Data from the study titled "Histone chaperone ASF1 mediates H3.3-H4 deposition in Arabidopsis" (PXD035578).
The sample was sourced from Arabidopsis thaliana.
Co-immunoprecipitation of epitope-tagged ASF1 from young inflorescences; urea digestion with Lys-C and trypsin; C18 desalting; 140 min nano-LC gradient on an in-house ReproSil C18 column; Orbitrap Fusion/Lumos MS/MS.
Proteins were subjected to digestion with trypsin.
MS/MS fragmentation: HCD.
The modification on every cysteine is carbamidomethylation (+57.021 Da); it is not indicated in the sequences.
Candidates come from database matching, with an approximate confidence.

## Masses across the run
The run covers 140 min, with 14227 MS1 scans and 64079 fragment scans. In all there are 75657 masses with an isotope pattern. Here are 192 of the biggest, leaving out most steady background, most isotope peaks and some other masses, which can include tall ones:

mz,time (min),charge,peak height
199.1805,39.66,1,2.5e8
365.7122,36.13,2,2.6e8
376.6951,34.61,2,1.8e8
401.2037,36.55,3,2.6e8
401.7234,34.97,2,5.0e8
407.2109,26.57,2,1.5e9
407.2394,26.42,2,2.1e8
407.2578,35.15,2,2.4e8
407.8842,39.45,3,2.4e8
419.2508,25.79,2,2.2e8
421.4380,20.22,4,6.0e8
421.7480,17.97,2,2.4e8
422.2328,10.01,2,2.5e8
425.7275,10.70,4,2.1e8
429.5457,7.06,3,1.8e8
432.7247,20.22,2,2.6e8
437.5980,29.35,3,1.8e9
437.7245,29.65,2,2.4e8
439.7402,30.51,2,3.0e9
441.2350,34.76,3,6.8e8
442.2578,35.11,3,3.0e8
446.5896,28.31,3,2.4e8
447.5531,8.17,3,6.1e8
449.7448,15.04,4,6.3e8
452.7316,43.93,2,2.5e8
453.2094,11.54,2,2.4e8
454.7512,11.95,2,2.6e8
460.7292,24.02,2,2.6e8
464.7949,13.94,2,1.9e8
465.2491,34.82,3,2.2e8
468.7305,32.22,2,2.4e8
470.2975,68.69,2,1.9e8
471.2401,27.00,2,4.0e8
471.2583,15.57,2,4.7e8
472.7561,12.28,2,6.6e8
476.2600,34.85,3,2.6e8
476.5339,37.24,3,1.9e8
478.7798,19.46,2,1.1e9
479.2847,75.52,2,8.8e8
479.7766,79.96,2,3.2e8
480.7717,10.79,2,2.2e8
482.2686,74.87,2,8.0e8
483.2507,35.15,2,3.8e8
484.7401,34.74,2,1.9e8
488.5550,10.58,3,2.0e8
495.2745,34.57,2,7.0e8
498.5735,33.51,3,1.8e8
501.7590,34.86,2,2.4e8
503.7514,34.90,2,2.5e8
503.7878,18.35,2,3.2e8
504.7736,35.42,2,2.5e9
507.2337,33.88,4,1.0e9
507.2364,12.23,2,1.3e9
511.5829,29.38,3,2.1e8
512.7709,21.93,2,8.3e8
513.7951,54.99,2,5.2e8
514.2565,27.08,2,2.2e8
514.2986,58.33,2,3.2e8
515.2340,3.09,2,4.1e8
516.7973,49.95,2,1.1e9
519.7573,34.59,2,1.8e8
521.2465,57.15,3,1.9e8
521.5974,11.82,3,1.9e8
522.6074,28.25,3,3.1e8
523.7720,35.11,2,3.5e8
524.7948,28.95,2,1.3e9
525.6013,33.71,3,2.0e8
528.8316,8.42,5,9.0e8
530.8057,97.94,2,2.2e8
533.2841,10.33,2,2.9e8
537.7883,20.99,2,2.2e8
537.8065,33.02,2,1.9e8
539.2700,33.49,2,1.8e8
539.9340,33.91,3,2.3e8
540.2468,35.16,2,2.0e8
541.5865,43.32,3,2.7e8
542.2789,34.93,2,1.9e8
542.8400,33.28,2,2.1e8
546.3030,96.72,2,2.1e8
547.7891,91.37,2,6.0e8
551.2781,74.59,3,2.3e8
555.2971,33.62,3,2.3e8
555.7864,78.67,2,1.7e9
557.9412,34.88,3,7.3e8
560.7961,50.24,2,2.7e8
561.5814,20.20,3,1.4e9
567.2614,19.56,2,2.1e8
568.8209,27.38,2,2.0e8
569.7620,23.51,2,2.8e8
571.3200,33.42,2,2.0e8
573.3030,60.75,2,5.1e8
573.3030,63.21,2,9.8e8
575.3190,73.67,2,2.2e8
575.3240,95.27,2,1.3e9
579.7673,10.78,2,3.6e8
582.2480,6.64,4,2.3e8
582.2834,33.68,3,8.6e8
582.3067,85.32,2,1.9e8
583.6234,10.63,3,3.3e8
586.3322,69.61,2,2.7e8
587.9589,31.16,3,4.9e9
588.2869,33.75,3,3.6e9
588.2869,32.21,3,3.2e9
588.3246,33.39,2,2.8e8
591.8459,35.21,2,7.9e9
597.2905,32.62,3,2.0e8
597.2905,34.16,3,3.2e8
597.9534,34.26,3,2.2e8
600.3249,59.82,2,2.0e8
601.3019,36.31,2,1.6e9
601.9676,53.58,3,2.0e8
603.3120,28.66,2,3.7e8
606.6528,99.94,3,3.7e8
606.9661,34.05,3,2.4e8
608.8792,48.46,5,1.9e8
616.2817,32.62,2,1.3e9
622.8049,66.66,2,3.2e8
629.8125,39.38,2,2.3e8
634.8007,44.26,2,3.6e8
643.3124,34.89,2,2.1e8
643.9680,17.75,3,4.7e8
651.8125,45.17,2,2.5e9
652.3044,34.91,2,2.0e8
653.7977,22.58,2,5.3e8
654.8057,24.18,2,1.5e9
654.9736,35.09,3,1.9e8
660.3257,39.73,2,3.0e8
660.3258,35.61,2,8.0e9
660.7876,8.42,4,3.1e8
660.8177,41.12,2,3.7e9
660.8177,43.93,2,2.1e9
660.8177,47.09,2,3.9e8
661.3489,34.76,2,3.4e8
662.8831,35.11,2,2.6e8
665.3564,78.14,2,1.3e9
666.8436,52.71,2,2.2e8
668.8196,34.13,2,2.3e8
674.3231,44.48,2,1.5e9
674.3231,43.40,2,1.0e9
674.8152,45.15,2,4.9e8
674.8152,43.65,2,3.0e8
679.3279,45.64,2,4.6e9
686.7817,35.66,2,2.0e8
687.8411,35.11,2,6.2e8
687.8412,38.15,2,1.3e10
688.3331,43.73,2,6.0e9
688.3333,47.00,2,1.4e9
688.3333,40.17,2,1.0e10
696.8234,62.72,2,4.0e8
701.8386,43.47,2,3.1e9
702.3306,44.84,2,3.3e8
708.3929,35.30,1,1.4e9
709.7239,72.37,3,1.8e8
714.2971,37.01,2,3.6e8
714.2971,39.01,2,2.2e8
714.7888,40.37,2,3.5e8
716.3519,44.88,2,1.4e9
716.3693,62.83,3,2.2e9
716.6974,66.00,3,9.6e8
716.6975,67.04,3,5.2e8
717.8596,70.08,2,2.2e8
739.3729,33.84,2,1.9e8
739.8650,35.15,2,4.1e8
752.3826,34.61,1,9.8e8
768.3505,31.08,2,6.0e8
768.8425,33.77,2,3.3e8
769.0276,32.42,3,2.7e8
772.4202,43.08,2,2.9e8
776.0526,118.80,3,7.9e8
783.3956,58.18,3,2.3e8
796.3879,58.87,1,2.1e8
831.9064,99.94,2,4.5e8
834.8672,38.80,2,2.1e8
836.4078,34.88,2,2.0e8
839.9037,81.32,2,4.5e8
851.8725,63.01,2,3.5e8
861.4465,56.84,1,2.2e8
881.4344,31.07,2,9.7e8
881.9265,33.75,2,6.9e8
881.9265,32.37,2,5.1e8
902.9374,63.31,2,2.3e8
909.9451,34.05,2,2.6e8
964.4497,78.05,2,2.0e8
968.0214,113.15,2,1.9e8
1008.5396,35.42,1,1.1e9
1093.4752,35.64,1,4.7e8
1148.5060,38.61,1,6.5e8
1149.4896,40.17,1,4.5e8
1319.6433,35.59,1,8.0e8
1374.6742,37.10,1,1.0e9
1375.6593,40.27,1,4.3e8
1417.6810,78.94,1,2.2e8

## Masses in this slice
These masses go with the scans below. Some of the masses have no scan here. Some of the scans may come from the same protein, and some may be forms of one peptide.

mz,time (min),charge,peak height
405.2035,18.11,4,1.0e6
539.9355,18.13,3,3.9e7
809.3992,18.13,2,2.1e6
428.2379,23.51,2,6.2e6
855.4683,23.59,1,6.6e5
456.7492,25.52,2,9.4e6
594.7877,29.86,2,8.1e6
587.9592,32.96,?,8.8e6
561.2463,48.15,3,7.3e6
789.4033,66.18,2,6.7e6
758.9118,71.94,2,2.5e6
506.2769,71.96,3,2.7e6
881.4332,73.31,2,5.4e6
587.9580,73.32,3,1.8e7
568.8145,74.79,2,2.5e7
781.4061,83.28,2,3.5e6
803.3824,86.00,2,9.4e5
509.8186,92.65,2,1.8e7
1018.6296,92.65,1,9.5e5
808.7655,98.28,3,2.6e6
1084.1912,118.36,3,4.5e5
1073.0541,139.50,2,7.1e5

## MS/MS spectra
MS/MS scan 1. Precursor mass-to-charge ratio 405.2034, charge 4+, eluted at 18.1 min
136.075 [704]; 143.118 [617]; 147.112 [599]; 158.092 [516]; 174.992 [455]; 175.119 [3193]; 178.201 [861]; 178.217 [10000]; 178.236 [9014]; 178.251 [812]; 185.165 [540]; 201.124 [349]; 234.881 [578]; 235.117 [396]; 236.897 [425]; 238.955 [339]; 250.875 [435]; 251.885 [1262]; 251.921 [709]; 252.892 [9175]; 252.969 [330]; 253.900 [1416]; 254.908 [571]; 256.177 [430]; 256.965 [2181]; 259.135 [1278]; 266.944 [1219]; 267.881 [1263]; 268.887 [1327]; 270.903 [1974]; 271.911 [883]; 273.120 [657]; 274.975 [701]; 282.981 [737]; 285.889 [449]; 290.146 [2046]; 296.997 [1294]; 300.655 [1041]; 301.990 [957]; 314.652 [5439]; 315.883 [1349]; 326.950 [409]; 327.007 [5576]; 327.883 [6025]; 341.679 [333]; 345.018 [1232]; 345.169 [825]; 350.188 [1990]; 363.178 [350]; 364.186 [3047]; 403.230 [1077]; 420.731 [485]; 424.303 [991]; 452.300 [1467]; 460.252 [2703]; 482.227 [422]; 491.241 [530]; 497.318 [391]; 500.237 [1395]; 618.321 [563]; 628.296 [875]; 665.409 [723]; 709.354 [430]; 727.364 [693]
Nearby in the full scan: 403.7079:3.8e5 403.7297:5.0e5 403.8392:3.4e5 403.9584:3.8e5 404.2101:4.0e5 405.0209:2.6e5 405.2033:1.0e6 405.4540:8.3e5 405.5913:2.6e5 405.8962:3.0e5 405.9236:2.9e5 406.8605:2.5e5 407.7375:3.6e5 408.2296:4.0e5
Match: HPQHQVIASCGLDR
Chance of being right: 99%
Not ruled out: none
Assigned peaks:
158.092,y1-NH3
175.119,y1
235.117,b2
273.120,y2-NH3
290.146,y2
314.652,b5++
345.169,b3-H2O
363.178,b3
364.186,b6++
403.230,y3
420.731,b7++
460.252,y4
482.227,b4-H2O
500.237,b4
628.296,b5
709.354,b6-H2O
727.364,b6

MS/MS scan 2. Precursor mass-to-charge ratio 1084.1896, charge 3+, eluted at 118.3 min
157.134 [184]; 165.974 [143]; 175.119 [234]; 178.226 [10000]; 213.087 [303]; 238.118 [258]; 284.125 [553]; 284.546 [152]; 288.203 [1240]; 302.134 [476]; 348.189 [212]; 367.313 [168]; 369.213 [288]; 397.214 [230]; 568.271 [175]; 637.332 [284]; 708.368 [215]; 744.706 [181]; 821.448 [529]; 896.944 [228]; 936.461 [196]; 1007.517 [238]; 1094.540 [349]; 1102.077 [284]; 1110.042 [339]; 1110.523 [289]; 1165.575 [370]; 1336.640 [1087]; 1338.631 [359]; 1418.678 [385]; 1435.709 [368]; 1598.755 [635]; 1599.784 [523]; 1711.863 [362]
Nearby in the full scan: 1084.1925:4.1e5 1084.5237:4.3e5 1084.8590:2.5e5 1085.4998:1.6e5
Match: ETAITSIAEDPDGHTIYVGNASADLASFDIR isolated at M+1
Chance of being right: 99%
Not ruled out: none
Assigned peaks:
175.119,y1
213.087,b2-H2O
284.125,b3-H2O
288.203,y2
302.134,b3
397.214,b4-H2O
637.332,y5
708.368,y6
821.448,y7
936.461,y8
1007.517,y9
1094.540,y10
1110.042,y21++
1110.523,b11-H2O
1165.575,y11
1336.640,y13
1418.678,y14-NH3
1435.709,y14
1598.755,y15
1711.863,y16

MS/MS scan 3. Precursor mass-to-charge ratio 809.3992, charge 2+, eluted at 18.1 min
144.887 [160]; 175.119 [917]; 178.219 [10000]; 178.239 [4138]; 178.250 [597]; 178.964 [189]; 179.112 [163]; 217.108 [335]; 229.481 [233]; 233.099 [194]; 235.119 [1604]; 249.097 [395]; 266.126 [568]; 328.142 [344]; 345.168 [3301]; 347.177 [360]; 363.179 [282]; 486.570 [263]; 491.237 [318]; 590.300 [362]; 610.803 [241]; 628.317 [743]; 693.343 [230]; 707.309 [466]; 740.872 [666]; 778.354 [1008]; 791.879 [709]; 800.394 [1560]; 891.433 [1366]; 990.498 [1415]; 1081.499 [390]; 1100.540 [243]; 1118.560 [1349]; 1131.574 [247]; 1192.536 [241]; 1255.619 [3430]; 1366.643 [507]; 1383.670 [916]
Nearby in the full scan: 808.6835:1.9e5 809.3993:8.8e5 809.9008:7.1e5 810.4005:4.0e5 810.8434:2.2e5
The same neutral mass as scan 1, at another charge and at about the same time. Recurring here: scan 1's b2, b3 and y1.
Match: HPQHQVIASCGLDR
Chance of being right: 99%
Not ruled out: none
Assigned peaks:
175.119,y1
217.108,b2-H2O
235.119,b2
266.126,internal QH
345.168,b3-H2O
363.179,b3
491.237,internal PQHQ
590.300,internal PQHQV
628.317,y11++
707.309,y6
740.872,y13++
778.354,y7
800.394,prec-H2O++
891.433,y8
990.498,y9
1100.540,y10-H2O
1118.560,y10
1255.619,y11
1366.643,y12-NH3
1383.670,y12

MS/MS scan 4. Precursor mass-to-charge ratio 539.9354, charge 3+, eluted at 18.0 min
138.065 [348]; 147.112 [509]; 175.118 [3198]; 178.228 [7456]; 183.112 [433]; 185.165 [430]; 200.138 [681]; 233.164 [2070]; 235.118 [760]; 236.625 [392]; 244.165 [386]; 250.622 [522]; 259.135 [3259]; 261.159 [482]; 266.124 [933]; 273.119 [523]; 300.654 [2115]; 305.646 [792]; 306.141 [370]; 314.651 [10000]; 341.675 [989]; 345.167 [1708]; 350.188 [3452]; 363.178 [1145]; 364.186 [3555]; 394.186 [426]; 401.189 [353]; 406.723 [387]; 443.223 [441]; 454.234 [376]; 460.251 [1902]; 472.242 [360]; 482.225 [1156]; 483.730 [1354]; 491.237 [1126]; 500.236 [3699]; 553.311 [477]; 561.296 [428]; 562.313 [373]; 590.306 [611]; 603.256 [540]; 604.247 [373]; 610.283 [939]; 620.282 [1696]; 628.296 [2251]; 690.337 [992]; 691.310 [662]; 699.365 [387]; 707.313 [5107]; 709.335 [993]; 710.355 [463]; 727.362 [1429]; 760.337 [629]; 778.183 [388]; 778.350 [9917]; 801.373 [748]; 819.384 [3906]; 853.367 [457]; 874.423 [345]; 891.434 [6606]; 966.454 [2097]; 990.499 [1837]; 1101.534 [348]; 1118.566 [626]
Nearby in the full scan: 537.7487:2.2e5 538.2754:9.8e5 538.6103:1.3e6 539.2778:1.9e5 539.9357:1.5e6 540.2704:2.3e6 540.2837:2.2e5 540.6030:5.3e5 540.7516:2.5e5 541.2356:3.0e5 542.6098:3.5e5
The same neutral mass as scan 1, in a different charge state and at about the same time. Shared peaks include that scan's b3, b4, b5, b5++, b6, b6++, y1 and y4.
Match: HPQHQVIASCGLDR
Chance of being right: 99%
Not ruled out: none
Assigned peaks:
175.118,y1
235.118,b2
250.622,b4++
266.124,internal QH
273.119,y2-NH3
305.646,b5-H2O++
306.141,b5-NH3++
314.651,b5++
345.167,b3-H2O
363.178,b3
364.186,b6++
394.186,internal QHQ
443.223,y4-NH3
460.251,y4
472.242,a4
482.225,b4-H2O
491.237,internal PQHQ
500.236,b4
590.306,internal PQHQV
603.256,y5-NH3
610.283,b5-H2O
620.282,y5
628.296,b5
699.365,a6
707.313,y6
727.362,b6
760.337,y7-H2O
778.350,y7
891.434,y8
990.499,y9
1101.534,y10-NH3
1118.566,y10

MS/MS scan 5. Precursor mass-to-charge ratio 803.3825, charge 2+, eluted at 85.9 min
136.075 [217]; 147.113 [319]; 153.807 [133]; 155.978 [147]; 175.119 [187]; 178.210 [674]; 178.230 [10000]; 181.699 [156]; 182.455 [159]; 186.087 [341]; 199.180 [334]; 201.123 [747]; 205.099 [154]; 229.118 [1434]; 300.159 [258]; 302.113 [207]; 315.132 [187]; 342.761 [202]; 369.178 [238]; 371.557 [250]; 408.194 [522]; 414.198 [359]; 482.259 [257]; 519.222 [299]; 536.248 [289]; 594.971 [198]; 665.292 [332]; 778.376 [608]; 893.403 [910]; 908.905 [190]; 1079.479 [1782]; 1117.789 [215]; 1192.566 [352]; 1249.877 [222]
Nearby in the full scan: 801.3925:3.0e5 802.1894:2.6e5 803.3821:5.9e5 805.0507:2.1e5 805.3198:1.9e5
Match: VEANIWDLEQCTK
Chance of being right: 99%
Not ruled out: none
Assigned peaks:
147.113,y1
201.123,a2
229.118,b2
300.159,b3
315.132,internal EAN
408.194,y3
414.198,b4
519.222,y4-NH3
536.248,y4
665.292,y5
778.376,y6
893.403,y7
1079.479,y8
1192.566,y9

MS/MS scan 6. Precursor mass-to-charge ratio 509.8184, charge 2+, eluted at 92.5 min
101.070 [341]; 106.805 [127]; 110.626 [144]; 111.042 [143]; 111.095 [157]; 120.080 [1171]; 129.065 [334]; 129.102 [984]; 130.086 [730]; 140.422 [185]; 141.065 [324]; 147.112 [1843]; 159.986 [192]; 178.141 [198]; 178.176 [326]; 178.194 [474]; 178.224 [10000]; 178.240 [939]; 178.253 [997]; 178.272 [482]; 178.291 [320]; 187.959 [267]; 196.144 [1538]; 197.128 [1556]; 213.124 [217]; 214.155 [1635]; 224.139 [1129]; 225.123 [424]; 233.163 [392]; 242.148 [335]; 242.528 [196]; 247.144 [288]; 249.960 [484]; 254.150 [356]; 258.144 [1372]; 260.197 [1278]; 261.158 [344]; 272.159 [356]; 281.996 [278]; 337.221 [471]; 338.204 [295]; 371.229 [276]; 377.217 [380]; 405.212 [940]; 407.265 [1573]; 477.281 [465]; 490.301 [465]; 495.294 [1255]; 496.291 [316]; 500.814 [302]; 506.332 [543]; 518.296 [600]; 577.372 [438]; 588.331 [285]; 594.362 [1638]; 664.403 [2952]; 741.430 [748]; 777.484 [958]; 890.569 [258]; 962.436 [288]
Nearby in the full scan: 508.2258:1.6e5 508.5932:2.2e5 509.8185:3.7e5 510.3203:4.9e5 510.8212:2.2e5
Match: QLISAVFLK
Chance of being right: 99%
Not ruled out: none
Assigned peaks:
101.070,a1
120.080,immonium F
129.102,y1-H2O
130.086,y1-NH3
147.112,y1
214.155,a2
224.139,b2-H2O
225.123,b2-NH3
233.163,internal FL-CO
242.148,b2
247.144,internal VF
254.150,internal ISA-H2O
258.144,internal SAV
260.197,y2
261.158,internal FL
272.159,internal ISA
337.221,b3-H2O
338.204,b3-NH3
371.229,internal ISAV
405.212,internal SAVF
407.265,y3
495.294,b5-H2O
500.814,prec-H2O++
506.332,y4
577.372,y5
594.362,b6-H2O
664.403,y6
741.430,b7-H2O
777.484,y7
890.569,y8

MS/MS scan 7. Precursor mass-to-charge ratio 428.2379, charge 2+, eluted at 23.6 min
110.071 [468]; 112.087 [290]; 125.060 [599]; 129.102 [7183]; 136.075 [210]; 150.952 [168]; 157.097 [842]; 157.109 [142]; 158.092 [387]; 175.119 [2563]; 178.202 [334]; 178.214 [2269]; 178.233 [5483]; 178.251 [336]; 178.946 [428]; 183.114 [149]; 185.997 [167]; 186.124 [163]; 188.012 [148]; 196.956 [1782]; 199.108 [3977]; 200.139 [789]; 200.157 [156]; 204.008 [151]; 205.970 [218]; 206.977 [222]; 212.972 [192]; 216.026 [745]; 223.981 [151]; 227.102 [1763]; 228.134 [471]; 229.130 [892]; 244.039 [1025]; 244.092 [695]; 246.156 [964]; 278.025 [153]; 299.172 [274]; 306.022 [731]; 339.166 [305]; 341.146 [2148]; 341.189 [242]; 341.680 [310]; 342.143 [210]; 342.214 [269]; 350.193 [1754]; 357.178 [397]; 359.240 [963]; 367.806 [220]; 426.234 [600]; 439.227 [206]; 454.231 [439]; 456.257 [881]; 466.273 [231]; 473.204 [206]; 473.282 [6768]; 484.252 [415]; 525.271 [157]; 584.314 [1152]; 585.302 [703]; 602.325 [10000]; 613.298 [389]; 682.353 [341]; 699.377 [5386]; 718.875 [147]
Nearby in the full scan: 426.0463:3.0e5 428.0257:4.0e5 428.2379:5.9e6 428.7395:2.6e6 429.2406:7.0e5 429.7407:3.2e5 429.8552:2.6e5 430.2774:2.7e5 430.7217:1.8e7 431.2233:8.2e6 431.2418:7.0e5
Match: GVPENIAR
Chance of being right: 99%
Not ruled out: none
Assigned peaks:
112.087,immonium R-NH3
129.102,a2
157.097,b2
157.109,y1-H2O
158.092,y1-NH3
175.119,y1
199.108,internal PE-CO
200.139,internal NI-CO
227.102,internal PE
228.134,internal NI
229.130,y2-NH3
244.092,internal EN
246.156,y2
299.172,internal NIA
339.166,internal ENI-H2O
341.146,internal PEN
341.189,y6-H2O++
341.680,y6-NH3++
342.214,y3-NH3
350.193,y6++
357.178,internal ENI
359.240,y3
454.231,internal PENI
456.257,y4-NH3
473.282,y4
584.314,y5-H2O
585.302,y5-NH3
602.325,y5
682.353,y6-NH3
699.377,y6

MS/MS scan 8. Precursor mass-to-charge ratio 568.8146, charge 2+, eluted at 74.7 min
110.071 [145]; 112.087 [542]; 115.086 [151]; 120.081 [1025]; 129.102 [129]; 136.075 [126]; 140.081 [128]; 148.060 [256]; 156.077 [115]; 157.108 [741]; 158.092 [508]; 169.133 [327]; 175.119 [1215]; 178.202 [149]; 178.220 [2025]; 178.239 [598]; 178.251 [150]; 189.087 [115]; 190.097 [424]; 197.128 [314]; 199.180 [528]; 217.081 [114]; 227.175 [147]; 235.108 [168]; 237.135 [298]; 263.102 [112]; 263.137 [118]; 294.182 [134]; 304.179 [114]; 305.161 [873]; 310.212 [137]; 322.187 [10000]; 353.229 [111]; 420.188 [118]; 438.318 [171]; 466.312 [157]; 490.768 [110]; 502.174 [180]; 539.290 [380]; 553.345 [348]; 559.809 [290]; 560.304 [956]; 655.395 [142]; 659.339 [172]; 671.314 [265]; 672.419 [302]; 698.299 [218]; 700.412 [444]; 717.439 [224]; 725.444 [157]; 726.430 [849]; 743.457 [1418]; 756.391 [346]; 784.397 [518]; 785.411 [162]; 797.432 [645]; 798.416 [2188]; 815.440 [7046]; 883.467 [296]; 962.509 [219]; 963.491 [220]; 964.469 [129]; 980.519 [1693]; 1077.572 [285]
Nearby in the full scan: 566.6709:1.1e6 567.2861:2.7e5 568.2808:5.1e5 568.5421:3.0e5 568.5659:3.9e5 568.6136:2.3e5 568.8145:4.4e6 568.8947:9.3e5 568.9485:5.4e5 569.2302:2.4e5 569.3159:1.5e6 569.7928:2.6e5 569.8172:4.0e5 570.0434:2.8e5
Match: RPVLSFDFR
Chance of being right: 99%
Not ruled out: none
Assigned peaks:
112.087,immonium R-NH3
120.081,immonium F
157.108,y1-H2O
158.092,y1-NH3
169.133,internal PV-CO
175.119,y1
197.128,internal PV
235.108,internal SF
237.135,b2-NH3
263.102,internal FD
304.179,y2-H2O
305.161,y2-NH3
310.212,internal PVL
322.187,y2
353.229,b3
420.188,y3-NH3
438.318,a4
466.312,b4
490.768,y8++
553.345,b5
559.809,prec-H2O++
560.304,prec-NH3++
659.339,internal PVLSFD
671.314,y5
672.419,a6
700.412,b6
784.397,y6
797.432,b7-H2O
798.416,b7-NH3
815.440,b7
883.467,y7
962.509,b8
963.491,y8-NH3
980.519,y8

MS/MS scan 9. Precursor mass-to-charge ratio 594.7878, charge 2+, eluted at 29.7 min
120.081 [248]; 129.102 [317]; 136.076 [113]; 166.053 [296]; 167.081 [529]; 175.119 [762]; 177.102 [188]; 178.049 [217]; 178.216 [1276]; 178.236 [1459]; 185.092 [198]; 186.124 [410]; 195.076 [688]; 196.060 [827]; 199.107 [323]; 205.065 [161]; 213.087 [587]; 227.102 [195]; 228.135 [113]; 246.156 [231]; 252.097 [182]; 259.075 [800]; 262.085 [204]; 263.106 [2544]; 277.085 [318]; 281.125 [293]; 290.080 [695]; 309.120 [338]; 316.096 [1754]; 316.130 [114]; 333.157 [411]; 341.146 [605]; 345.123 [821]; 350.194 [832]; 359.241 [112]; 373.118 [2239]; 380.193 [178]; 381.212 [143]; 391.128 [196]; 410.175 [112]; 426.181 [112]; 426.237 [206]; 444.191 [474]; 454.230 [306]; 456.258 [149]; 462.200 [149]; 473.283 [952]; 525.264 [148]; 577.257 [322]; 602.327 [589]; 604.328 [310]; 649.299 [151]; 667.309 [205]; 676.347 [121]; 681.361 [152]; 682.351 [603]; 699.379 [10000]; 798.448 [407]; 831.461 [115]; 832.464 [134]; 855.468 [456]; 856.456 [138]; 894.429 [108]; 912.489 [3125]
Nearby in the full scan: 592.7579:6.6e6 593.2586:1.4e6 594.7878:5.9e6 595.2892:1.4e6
Compared with scan 7, the neutral mass is about 333.10 Da heavier. Shared peaks include scan 7's y1, y2, y3, y4, y5, y6 and y6++.
Match: EM(ox)GGVPENIAR
Chance of being right: 99%
Not ruled out: none
Assigned peaks:
175.119,y1
199.107,internal PE-CO
205.065,internal M(ox)G
213.087,b2-CH4SO
227.102,internal PE
228.135,internal NI
246.156,y2
259.075,b2-H2O
262.085,internal M(ox)GG
277.085,b2
316.096,b3-H2O
341.146,internal PEN
350.194,y6++
359.241,y3
373.118,b4-H2O
391.128,b4
454.230,internal PENI
456.258,y4-NH3
473.283,y4
525.264,internal PENIA
602.327,y5
682.351,y6-NH3
699.379,y6
798.448,y7
855.468,y8
912.489,y9

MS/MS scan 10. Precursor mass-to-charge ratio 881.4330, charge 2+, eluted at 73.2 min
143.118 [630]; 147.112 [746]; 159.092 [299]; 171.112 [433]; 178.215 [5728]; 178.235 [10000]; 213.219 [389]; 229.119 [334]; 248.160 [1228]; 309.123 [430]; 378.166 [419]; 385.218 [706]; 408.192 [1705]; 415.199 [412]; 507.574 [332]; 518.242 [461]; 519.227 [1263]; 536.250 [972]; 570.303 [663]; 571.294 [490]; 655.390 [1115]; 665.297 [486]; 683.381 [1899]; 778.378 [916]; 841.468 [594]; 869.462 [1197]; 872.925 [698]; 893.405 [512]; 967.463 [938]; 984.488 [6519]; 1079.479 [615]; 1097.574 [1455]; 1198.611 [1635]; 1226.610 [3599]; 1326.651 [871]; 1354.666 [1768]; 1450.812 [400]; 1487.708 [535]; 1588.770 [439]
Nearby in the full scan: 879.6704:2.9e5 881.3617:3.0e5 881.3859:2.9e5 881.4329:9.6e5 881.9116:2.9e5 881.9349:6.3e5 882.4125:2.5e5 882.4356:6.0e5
Against scan 5, the neutral mass is about 156.10 Da heavier. The peaks in common include scan 5's y1, y3, y4, y5, y6, y7 and y8. Moved by the same mass: that scan's b2 to 385.218 (b3 here), b4 to 570.303 (b5 here).
Match: RVEANIWDLEQCTK
Chance of being right: 99%
Not ruled out: none
Assigned peaks:
147.112,y1
159.092,immonium W
229.119,internal VE
248.160,y2
385.218,b3
408.192,y3
415.199,internal IWD
518.242,y4-H2O
519.227,y4-NH3
536.250,y4
570.303,b5
655.390,a6
665.297,y5
683.381,b6
778.378,y6
841.468,a7
869.462,b7
872.925,prec-NH3++
893.405,y7
967.463,b8-NH3
984.488,b8
1079.479,y8
1097.574,b9
1226.610,b10
1354.666,b11

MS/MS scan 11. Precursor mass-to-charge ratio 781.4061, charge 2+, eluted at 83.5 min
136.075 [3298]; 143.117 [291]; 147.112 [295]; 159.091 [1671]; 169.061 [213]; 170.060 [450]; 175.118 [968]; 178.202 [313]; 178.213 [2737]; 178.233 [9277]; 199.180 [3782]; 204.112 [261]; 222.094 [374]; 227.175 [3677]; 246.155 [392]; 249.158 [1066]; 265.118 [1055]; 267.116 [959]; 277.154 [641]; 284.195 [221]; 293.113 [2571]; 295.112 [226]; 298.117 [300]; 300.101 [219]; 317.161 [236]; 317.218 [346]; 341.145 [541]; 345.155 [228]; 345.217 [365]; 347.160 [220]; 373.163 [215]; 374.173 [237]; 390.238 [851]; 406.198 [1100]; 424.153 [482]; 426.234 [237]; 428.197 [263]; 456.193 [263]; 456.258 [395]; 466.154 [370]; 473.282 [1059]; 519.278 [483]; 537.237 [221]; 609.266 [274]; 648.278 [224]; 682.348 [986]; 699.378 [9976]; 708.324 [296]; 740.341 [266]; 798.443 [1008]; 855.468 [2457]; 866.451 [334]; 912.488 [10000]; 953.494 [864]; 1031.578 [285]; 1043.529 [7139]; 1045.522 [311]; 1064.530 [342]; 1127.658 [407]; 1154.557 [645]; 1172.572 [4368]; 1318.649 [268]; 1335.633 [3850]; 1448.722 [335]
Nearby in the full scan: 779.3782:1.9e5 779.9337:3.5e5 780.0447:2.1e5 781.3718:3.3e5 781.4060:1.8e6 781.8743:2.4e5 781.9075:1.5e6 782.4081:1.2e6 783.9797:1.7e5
Relative to scan 7, this peptide measures about 706.34 Da heavier. Recurring here: that scan's y1, y2, y4 and y6.
Match: ILYEMGGVPENIAR
Chance of being right: 99%
Not ruled out: none
Assigned peaks:
136.075,immonium Y
175.118,y1
199.180,a2
227.175,b2
246.155,y2
249.158,internal LY-CO
265.118,internal YE-CO
277.154,internal LY
293.113,internal YE
341.145,internal PEN
390.238,b3
406.198,internal LYE
424.153,internal YEM
456.258,y4-NH3
473.282,y4
519.278,b4
537.237,internal LYEM
682.348,y6-NH3
699.378,y6
798.443,y7
855.468,y8
912.488,y9
1043.529,y10
1154.557,y11-H2O
1172.572,y11
1335.633,y12
1448.722,y13

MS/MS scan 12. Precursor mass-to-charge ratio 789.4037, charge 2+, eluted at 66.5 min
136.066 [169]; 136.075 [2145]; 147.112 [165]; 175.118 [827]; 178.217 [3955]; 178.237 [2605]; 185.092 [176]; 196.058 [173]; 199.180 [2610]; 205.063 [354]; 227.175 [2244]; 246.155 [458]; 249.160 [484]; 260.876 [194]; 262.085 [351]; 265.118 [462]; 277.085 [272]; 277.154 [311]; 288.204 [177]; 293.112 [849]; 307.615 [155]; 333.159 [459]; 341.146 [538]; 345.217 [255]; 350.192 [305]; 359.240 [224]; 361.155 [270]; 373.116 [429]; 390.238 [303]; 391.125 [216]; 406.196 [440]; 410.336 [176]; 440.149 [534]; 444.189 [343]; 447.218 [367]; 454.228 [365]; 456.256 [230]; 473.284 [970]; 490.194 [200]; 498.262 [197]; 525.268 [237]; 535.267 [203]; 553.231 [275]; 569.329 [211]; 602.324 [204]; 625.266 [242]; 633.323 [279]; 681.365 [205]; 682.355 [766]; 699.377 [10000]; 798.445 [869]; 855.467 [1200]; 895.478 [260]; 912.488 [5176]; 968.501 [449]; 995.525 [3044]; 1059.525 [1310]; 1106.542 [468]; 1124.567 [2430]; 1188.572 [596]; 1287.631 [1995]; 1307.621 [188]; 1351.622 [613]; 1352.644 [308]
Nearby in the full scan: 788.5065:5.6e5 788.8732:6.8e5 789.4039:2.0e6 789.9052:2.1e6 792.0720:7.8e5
Relative to scan 11, the neutral mass is about 16.00 Da heavier. Shared peaks include scan 11's b3, y1, y2, y4, y6, y7, y8 and y9. Moved by the same mass: that scan's y10 to 1059.525, y11 to 1188.572, y12 to 1351.622.
Match: ILYEM(ox)GGVPENIAR
Chance of being right: 99%
Not ruled out: none
Assigned peaks:
136.075,immonium Y
175.118,y1
199.180,a2
205.063,internal M(ox)G
227.175,b2
246.155,y2
249.160,internal LY-CO
262.085,internal M(ox)GG
265.118,internal YE-CO
277.085,internal EM(ox)
277.154,internal LY
293.112,internal YE
341.146,internal PEN
359.240,y3
361.155,internal M(ox)GGV
390.238,b3
391.125,internal EM(ox)GG
406.196,internal LYE
440.149,internal YEM(ox)
454.228,internal PENI
456.256,y4-NH3
473.284,y4
525.268,internal PENIA
553.231,internal LYEM(ox)
602.324,y5
681.365,y6-H2O
682.355,y6-NH3
699.377,y6
798.445,y7
855.467,y8
912.488,y9
995.525,y10-CH4SO
1059.525,y10
1124.567,y11-CH4SO
1188.572,y11
1287.631,y12-CH4SO
1351.622,y12

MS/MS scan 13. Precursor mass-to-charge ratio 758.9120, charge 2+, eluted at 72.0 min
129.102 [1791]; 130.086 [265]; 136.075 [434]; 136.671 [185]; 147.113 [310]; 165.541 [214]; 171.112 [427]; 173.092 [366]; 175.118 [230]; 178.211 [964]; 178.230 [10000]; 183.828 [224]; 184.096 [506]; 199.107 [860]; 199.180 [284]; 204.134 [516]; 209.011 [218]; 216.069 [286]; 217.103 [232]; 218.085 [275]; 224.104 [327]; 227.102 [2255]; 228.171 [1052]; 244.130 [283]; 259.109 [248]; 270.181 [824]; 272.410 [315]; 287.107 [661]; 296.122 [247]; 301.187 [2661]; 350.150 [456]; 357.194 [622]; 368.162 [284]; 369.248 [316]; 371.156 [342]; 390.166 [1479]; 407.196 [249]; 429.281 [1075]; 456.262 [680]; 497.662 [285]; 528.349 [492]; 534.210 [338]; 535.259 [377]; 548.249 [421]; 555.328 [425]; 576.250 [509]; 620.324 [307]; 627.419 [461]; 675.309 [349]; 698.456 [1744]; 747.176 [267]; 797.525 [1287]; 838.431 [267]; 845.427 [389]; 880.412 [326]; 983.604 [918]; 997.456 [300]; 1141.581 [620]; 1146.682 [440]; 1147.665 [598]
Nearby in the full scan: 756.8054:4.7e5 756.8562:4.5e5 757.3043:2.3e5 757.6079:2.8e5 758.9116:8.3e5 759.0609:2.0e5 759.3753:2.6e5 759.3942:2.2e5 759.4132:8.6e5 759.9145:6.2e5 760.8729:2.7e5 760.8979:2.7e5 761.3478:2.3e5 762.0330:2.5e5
Match: GSPEYWVAVVKPGK
Chance of being right: 99%
Not ruled out: none
Assigned peaks:
129.102,y1-H2O
130.086,y1-NH3
136.075,immonium Y
147.113,y1
204.134,y2
224.104,b3-H2O
270.181,internal VAV
301.187,y3
357.194,internal WVA
369.248,internal VAVV
371.156,b4
390.166,internal PEY
429.281,y4
456.262,internal WVAV
528.349,y5
576.250,internal PEYW
627.419,y6
675.309,internal PEYWV
698.456,y7
797.525,y8
983.604,y9

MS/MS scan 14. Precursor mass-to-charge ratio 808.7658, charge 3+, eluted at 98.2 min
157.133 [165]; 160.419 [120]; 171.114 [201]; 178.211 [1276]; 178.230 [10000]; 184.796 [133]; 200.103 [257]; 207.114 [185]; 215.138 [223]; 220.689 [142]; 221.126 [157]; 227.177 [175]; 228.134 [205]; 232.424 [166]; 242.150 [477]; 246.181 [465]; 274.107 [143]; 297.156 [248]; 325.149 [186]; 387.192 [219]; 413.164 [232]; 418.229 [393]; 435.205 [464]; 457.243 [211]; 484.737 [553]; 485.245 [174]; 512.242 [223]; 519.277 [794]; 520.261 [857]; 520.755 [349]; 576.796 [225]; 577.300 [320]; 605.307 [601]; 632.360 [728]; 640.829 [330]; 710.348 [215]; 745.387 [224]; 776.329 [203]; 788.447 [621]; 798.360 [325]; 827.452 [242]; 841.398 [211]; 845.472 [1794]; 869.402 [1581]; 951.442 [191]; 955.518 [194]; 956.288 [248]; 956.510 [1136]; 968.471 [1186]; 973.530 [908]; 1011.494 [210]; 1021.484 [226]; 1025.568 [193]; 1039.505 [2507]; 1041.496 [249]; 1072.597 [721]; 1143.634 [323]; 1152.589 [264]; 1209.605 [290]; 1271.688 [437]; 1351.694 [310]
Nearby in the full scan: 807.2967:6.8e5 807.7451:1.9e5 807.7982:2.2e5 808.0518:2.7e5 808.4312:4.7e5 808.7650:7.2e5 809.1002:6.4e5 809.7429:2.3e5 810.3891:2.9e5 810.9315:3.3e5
Match: no confident match

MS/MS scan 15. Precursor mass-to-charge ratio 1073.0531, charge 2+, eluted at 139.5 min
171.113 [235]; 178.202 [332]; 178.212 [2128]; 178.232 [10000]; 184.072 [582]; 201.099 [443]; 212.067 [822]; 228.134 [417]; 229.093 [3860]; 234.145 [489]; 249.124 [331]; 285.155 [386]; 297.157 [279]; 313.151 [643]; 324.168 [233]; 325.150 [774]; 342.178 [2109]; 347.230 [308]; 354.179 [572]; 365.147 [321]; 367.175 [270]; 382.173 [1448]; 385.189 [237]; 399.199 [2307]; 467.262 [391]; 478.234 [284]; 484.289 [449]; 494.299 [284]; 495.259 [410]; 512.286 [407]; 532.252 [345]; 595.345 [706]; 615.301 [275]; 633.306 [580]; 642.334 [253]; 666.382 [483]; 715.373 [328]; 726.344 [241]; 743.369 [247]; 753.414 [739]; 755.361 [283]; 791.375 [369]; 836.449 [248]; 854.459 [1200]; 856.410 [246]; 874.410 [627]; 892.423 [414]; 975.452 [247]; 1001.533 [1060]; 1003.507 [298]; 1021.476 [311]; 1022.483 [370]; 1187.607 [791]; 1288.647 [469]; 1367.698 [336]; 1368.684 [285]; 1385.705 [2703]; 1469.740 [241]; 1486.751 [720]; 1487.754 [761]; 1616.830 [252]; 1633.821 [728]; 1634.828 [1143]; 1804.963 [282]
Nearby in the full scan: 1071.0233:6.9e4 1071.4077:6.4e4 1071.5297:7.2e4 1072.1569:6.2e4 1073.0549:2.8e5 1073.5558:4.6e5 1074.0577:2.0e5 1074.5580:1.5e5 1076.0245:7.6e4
Match: NNLGIFTPTWFTSATFLSK
Chance of being right: 99%
Not ruled out: none
Assigned peaks:
171.113,internal LG
201.099,a2
212.067,b2-NH3
228.134,internal NL
229.093,b2
234.145,y2
249.124,internal FT
285.155,internal NLG
324.168,b3-H2O
325.150,b3-NH3
342.178,b3
347.230,y3
367.175,internal PTW-H2O
382.173,b4-NH3
385.189,internal PTW
399.199,b4
484.289,a5
494.299,y4
495.259,b5-NH3
512.286,b5
532.252,internal PTWF
595.345,y5
633.306,internal PTWFT
642.334,b6-NH3
666.382,y6
743.369,b7-NH3
753.414,y7
836.449,y8-H2O
854.459,y8
1001.533,y9
1187.607,y10
1288.647,y11
1367.698,y12-H2O
1368.684,y12-NH3
1385.705,y12
1469.740,y13-NH3
1486.751,y13
1487.754,y13 isotope
1633.821,y14
1634.828,y14 isotope

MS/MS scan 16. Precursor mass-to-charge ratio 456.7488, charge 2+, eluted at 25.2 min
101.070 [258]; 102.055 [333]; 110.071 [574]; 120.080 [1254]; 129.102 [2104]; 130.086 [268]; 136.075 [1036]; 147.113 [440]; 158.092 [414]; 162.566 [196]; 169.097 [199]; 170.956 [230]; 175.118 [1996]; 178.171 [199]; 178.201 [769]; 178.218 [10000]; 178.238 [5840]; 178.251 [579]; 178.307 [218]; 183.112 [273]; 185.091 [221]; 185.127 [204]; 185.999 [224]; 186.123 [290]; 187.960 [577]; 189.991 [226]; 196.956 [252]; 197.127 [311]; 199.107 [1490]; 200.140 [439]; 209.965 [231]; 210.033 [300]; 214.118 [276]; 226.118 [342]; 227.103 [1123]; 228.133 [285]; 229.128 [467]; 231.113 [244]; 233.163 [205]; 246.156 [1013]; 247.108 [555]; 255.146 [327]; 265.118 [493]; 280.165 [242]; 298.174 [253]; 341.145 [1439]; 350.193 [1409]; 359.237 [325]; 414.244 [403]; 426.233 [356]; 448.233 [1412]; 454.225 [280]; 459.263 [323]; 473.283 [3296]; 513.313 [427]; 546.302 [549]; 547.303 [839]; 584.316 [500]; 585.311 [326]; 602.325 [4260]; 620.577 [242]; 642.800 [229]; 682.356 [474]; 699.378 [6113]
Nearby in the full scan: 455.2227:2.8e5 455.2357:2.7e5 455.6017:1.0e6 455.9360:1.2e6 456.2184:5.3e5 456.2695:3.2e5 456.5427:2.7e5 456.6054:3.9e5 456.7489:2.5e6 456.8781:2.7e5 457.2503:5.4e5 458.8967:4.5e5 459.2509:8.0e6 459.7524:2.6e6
Against scan 7, this peptide measures about 57.02 Da heavier. The peaks in common include that scan's y1, y2, y3, y4, y5, y6 and y6++. Shifted by that mass: scan 7's b2 to 214.118 (b3 here).
Match: GGVPENIAR
Chance of being right: 99%
Not ruled out: none
Assigned peaks:
102.055,immonium E
158.092,y1-NH3
175.118,y1
186.123,a3
214.118,b3
229.128,y2-NH3
246.156,y2
341.145,internal PEN
350.193,y6++
359.237,y3
448.233,prec-NH3++
473.283,y4
584.316,y5-H2O
602.325,y5
682.356,y6-NH3
699.378,y6

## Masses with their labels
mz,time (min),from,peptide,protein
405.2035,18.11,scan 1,HPQHQVIASCGLDR,Uncharacterized protein (A0A178WI54)
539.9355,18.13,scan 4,HPQHQVIASCGLDR,Uncharacterized protein (A0A178WI54)
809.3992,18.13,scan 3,HPQHQVIASCGLDR,Uncharacterized protein (A0A178WI54)
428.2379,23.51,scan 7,GVPENIAR,rpl16
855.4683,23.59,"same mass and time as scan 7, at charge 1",GVPENIAR,rpl16
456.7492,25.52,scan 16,GGVPENIAR,rpl16
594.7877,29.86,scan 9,EM(ox)GGVPENIAR,rpl16
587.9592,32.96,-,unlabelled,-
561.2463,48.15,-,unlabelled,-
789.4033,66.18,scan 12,ILYEM(ox)GGVPENIAR,rpl16
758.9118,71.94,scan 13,GSPEYWVAVVKPGK,rpl16
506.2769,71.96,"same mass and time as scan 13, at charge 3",GSPEYWVAVVKPGK,rpl16
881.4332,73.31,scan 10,RVEANIWDLEQCTK,Uncharacterized protein (A0A178WI54)
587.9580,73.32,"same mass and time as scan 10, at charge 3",RVEANIWDLEQCTK,Uncharacterized protein (A0A178WI54)
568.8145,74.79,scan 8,RPVLSFDFR,Uncharacterized protein (A0A178WI54)
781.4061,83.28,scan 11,ILYEMGGVPENIAR,rpl16
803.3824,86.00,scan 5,VEANIWDLEQCTK,Uncharacterized protein (A0A178WI54)
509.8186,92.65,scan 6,QLISAVFLK,Uncharacterized protein (A0A178WI54)
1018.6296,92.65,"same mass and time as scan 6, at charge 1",QLISAVFLK,Uncharacterized protein (A0A178WI54)
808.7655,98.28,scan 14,unlabelled,-
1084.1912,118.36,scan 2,ETAITSIAEDPDGHTIYVGNASADLASFDIR isolated at M+1,Uncharacterized protein (A0A178WI54)
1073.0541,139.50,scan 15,NNLGIFTPTWFTSATFLSK,Uncharacterized protein (A0A178WI54)

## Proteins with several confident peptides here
- Scans 1, 2, 3, 4, 5, 6, 8, 10 and 15: 7 peptides of Uncharacterized protein (At1g29320, A0A178WI54). These scans cover residues 184-197, 207-225, 250-289, 311-324 and 335-343 of its 468 residues.
- Scans 7, 9, 11, 12, 13 and 16: 5 peptides of Large ribosomal subunit protein uL16c (rpl16, P56793). These scans cover residues 88-115 of its 135 residues.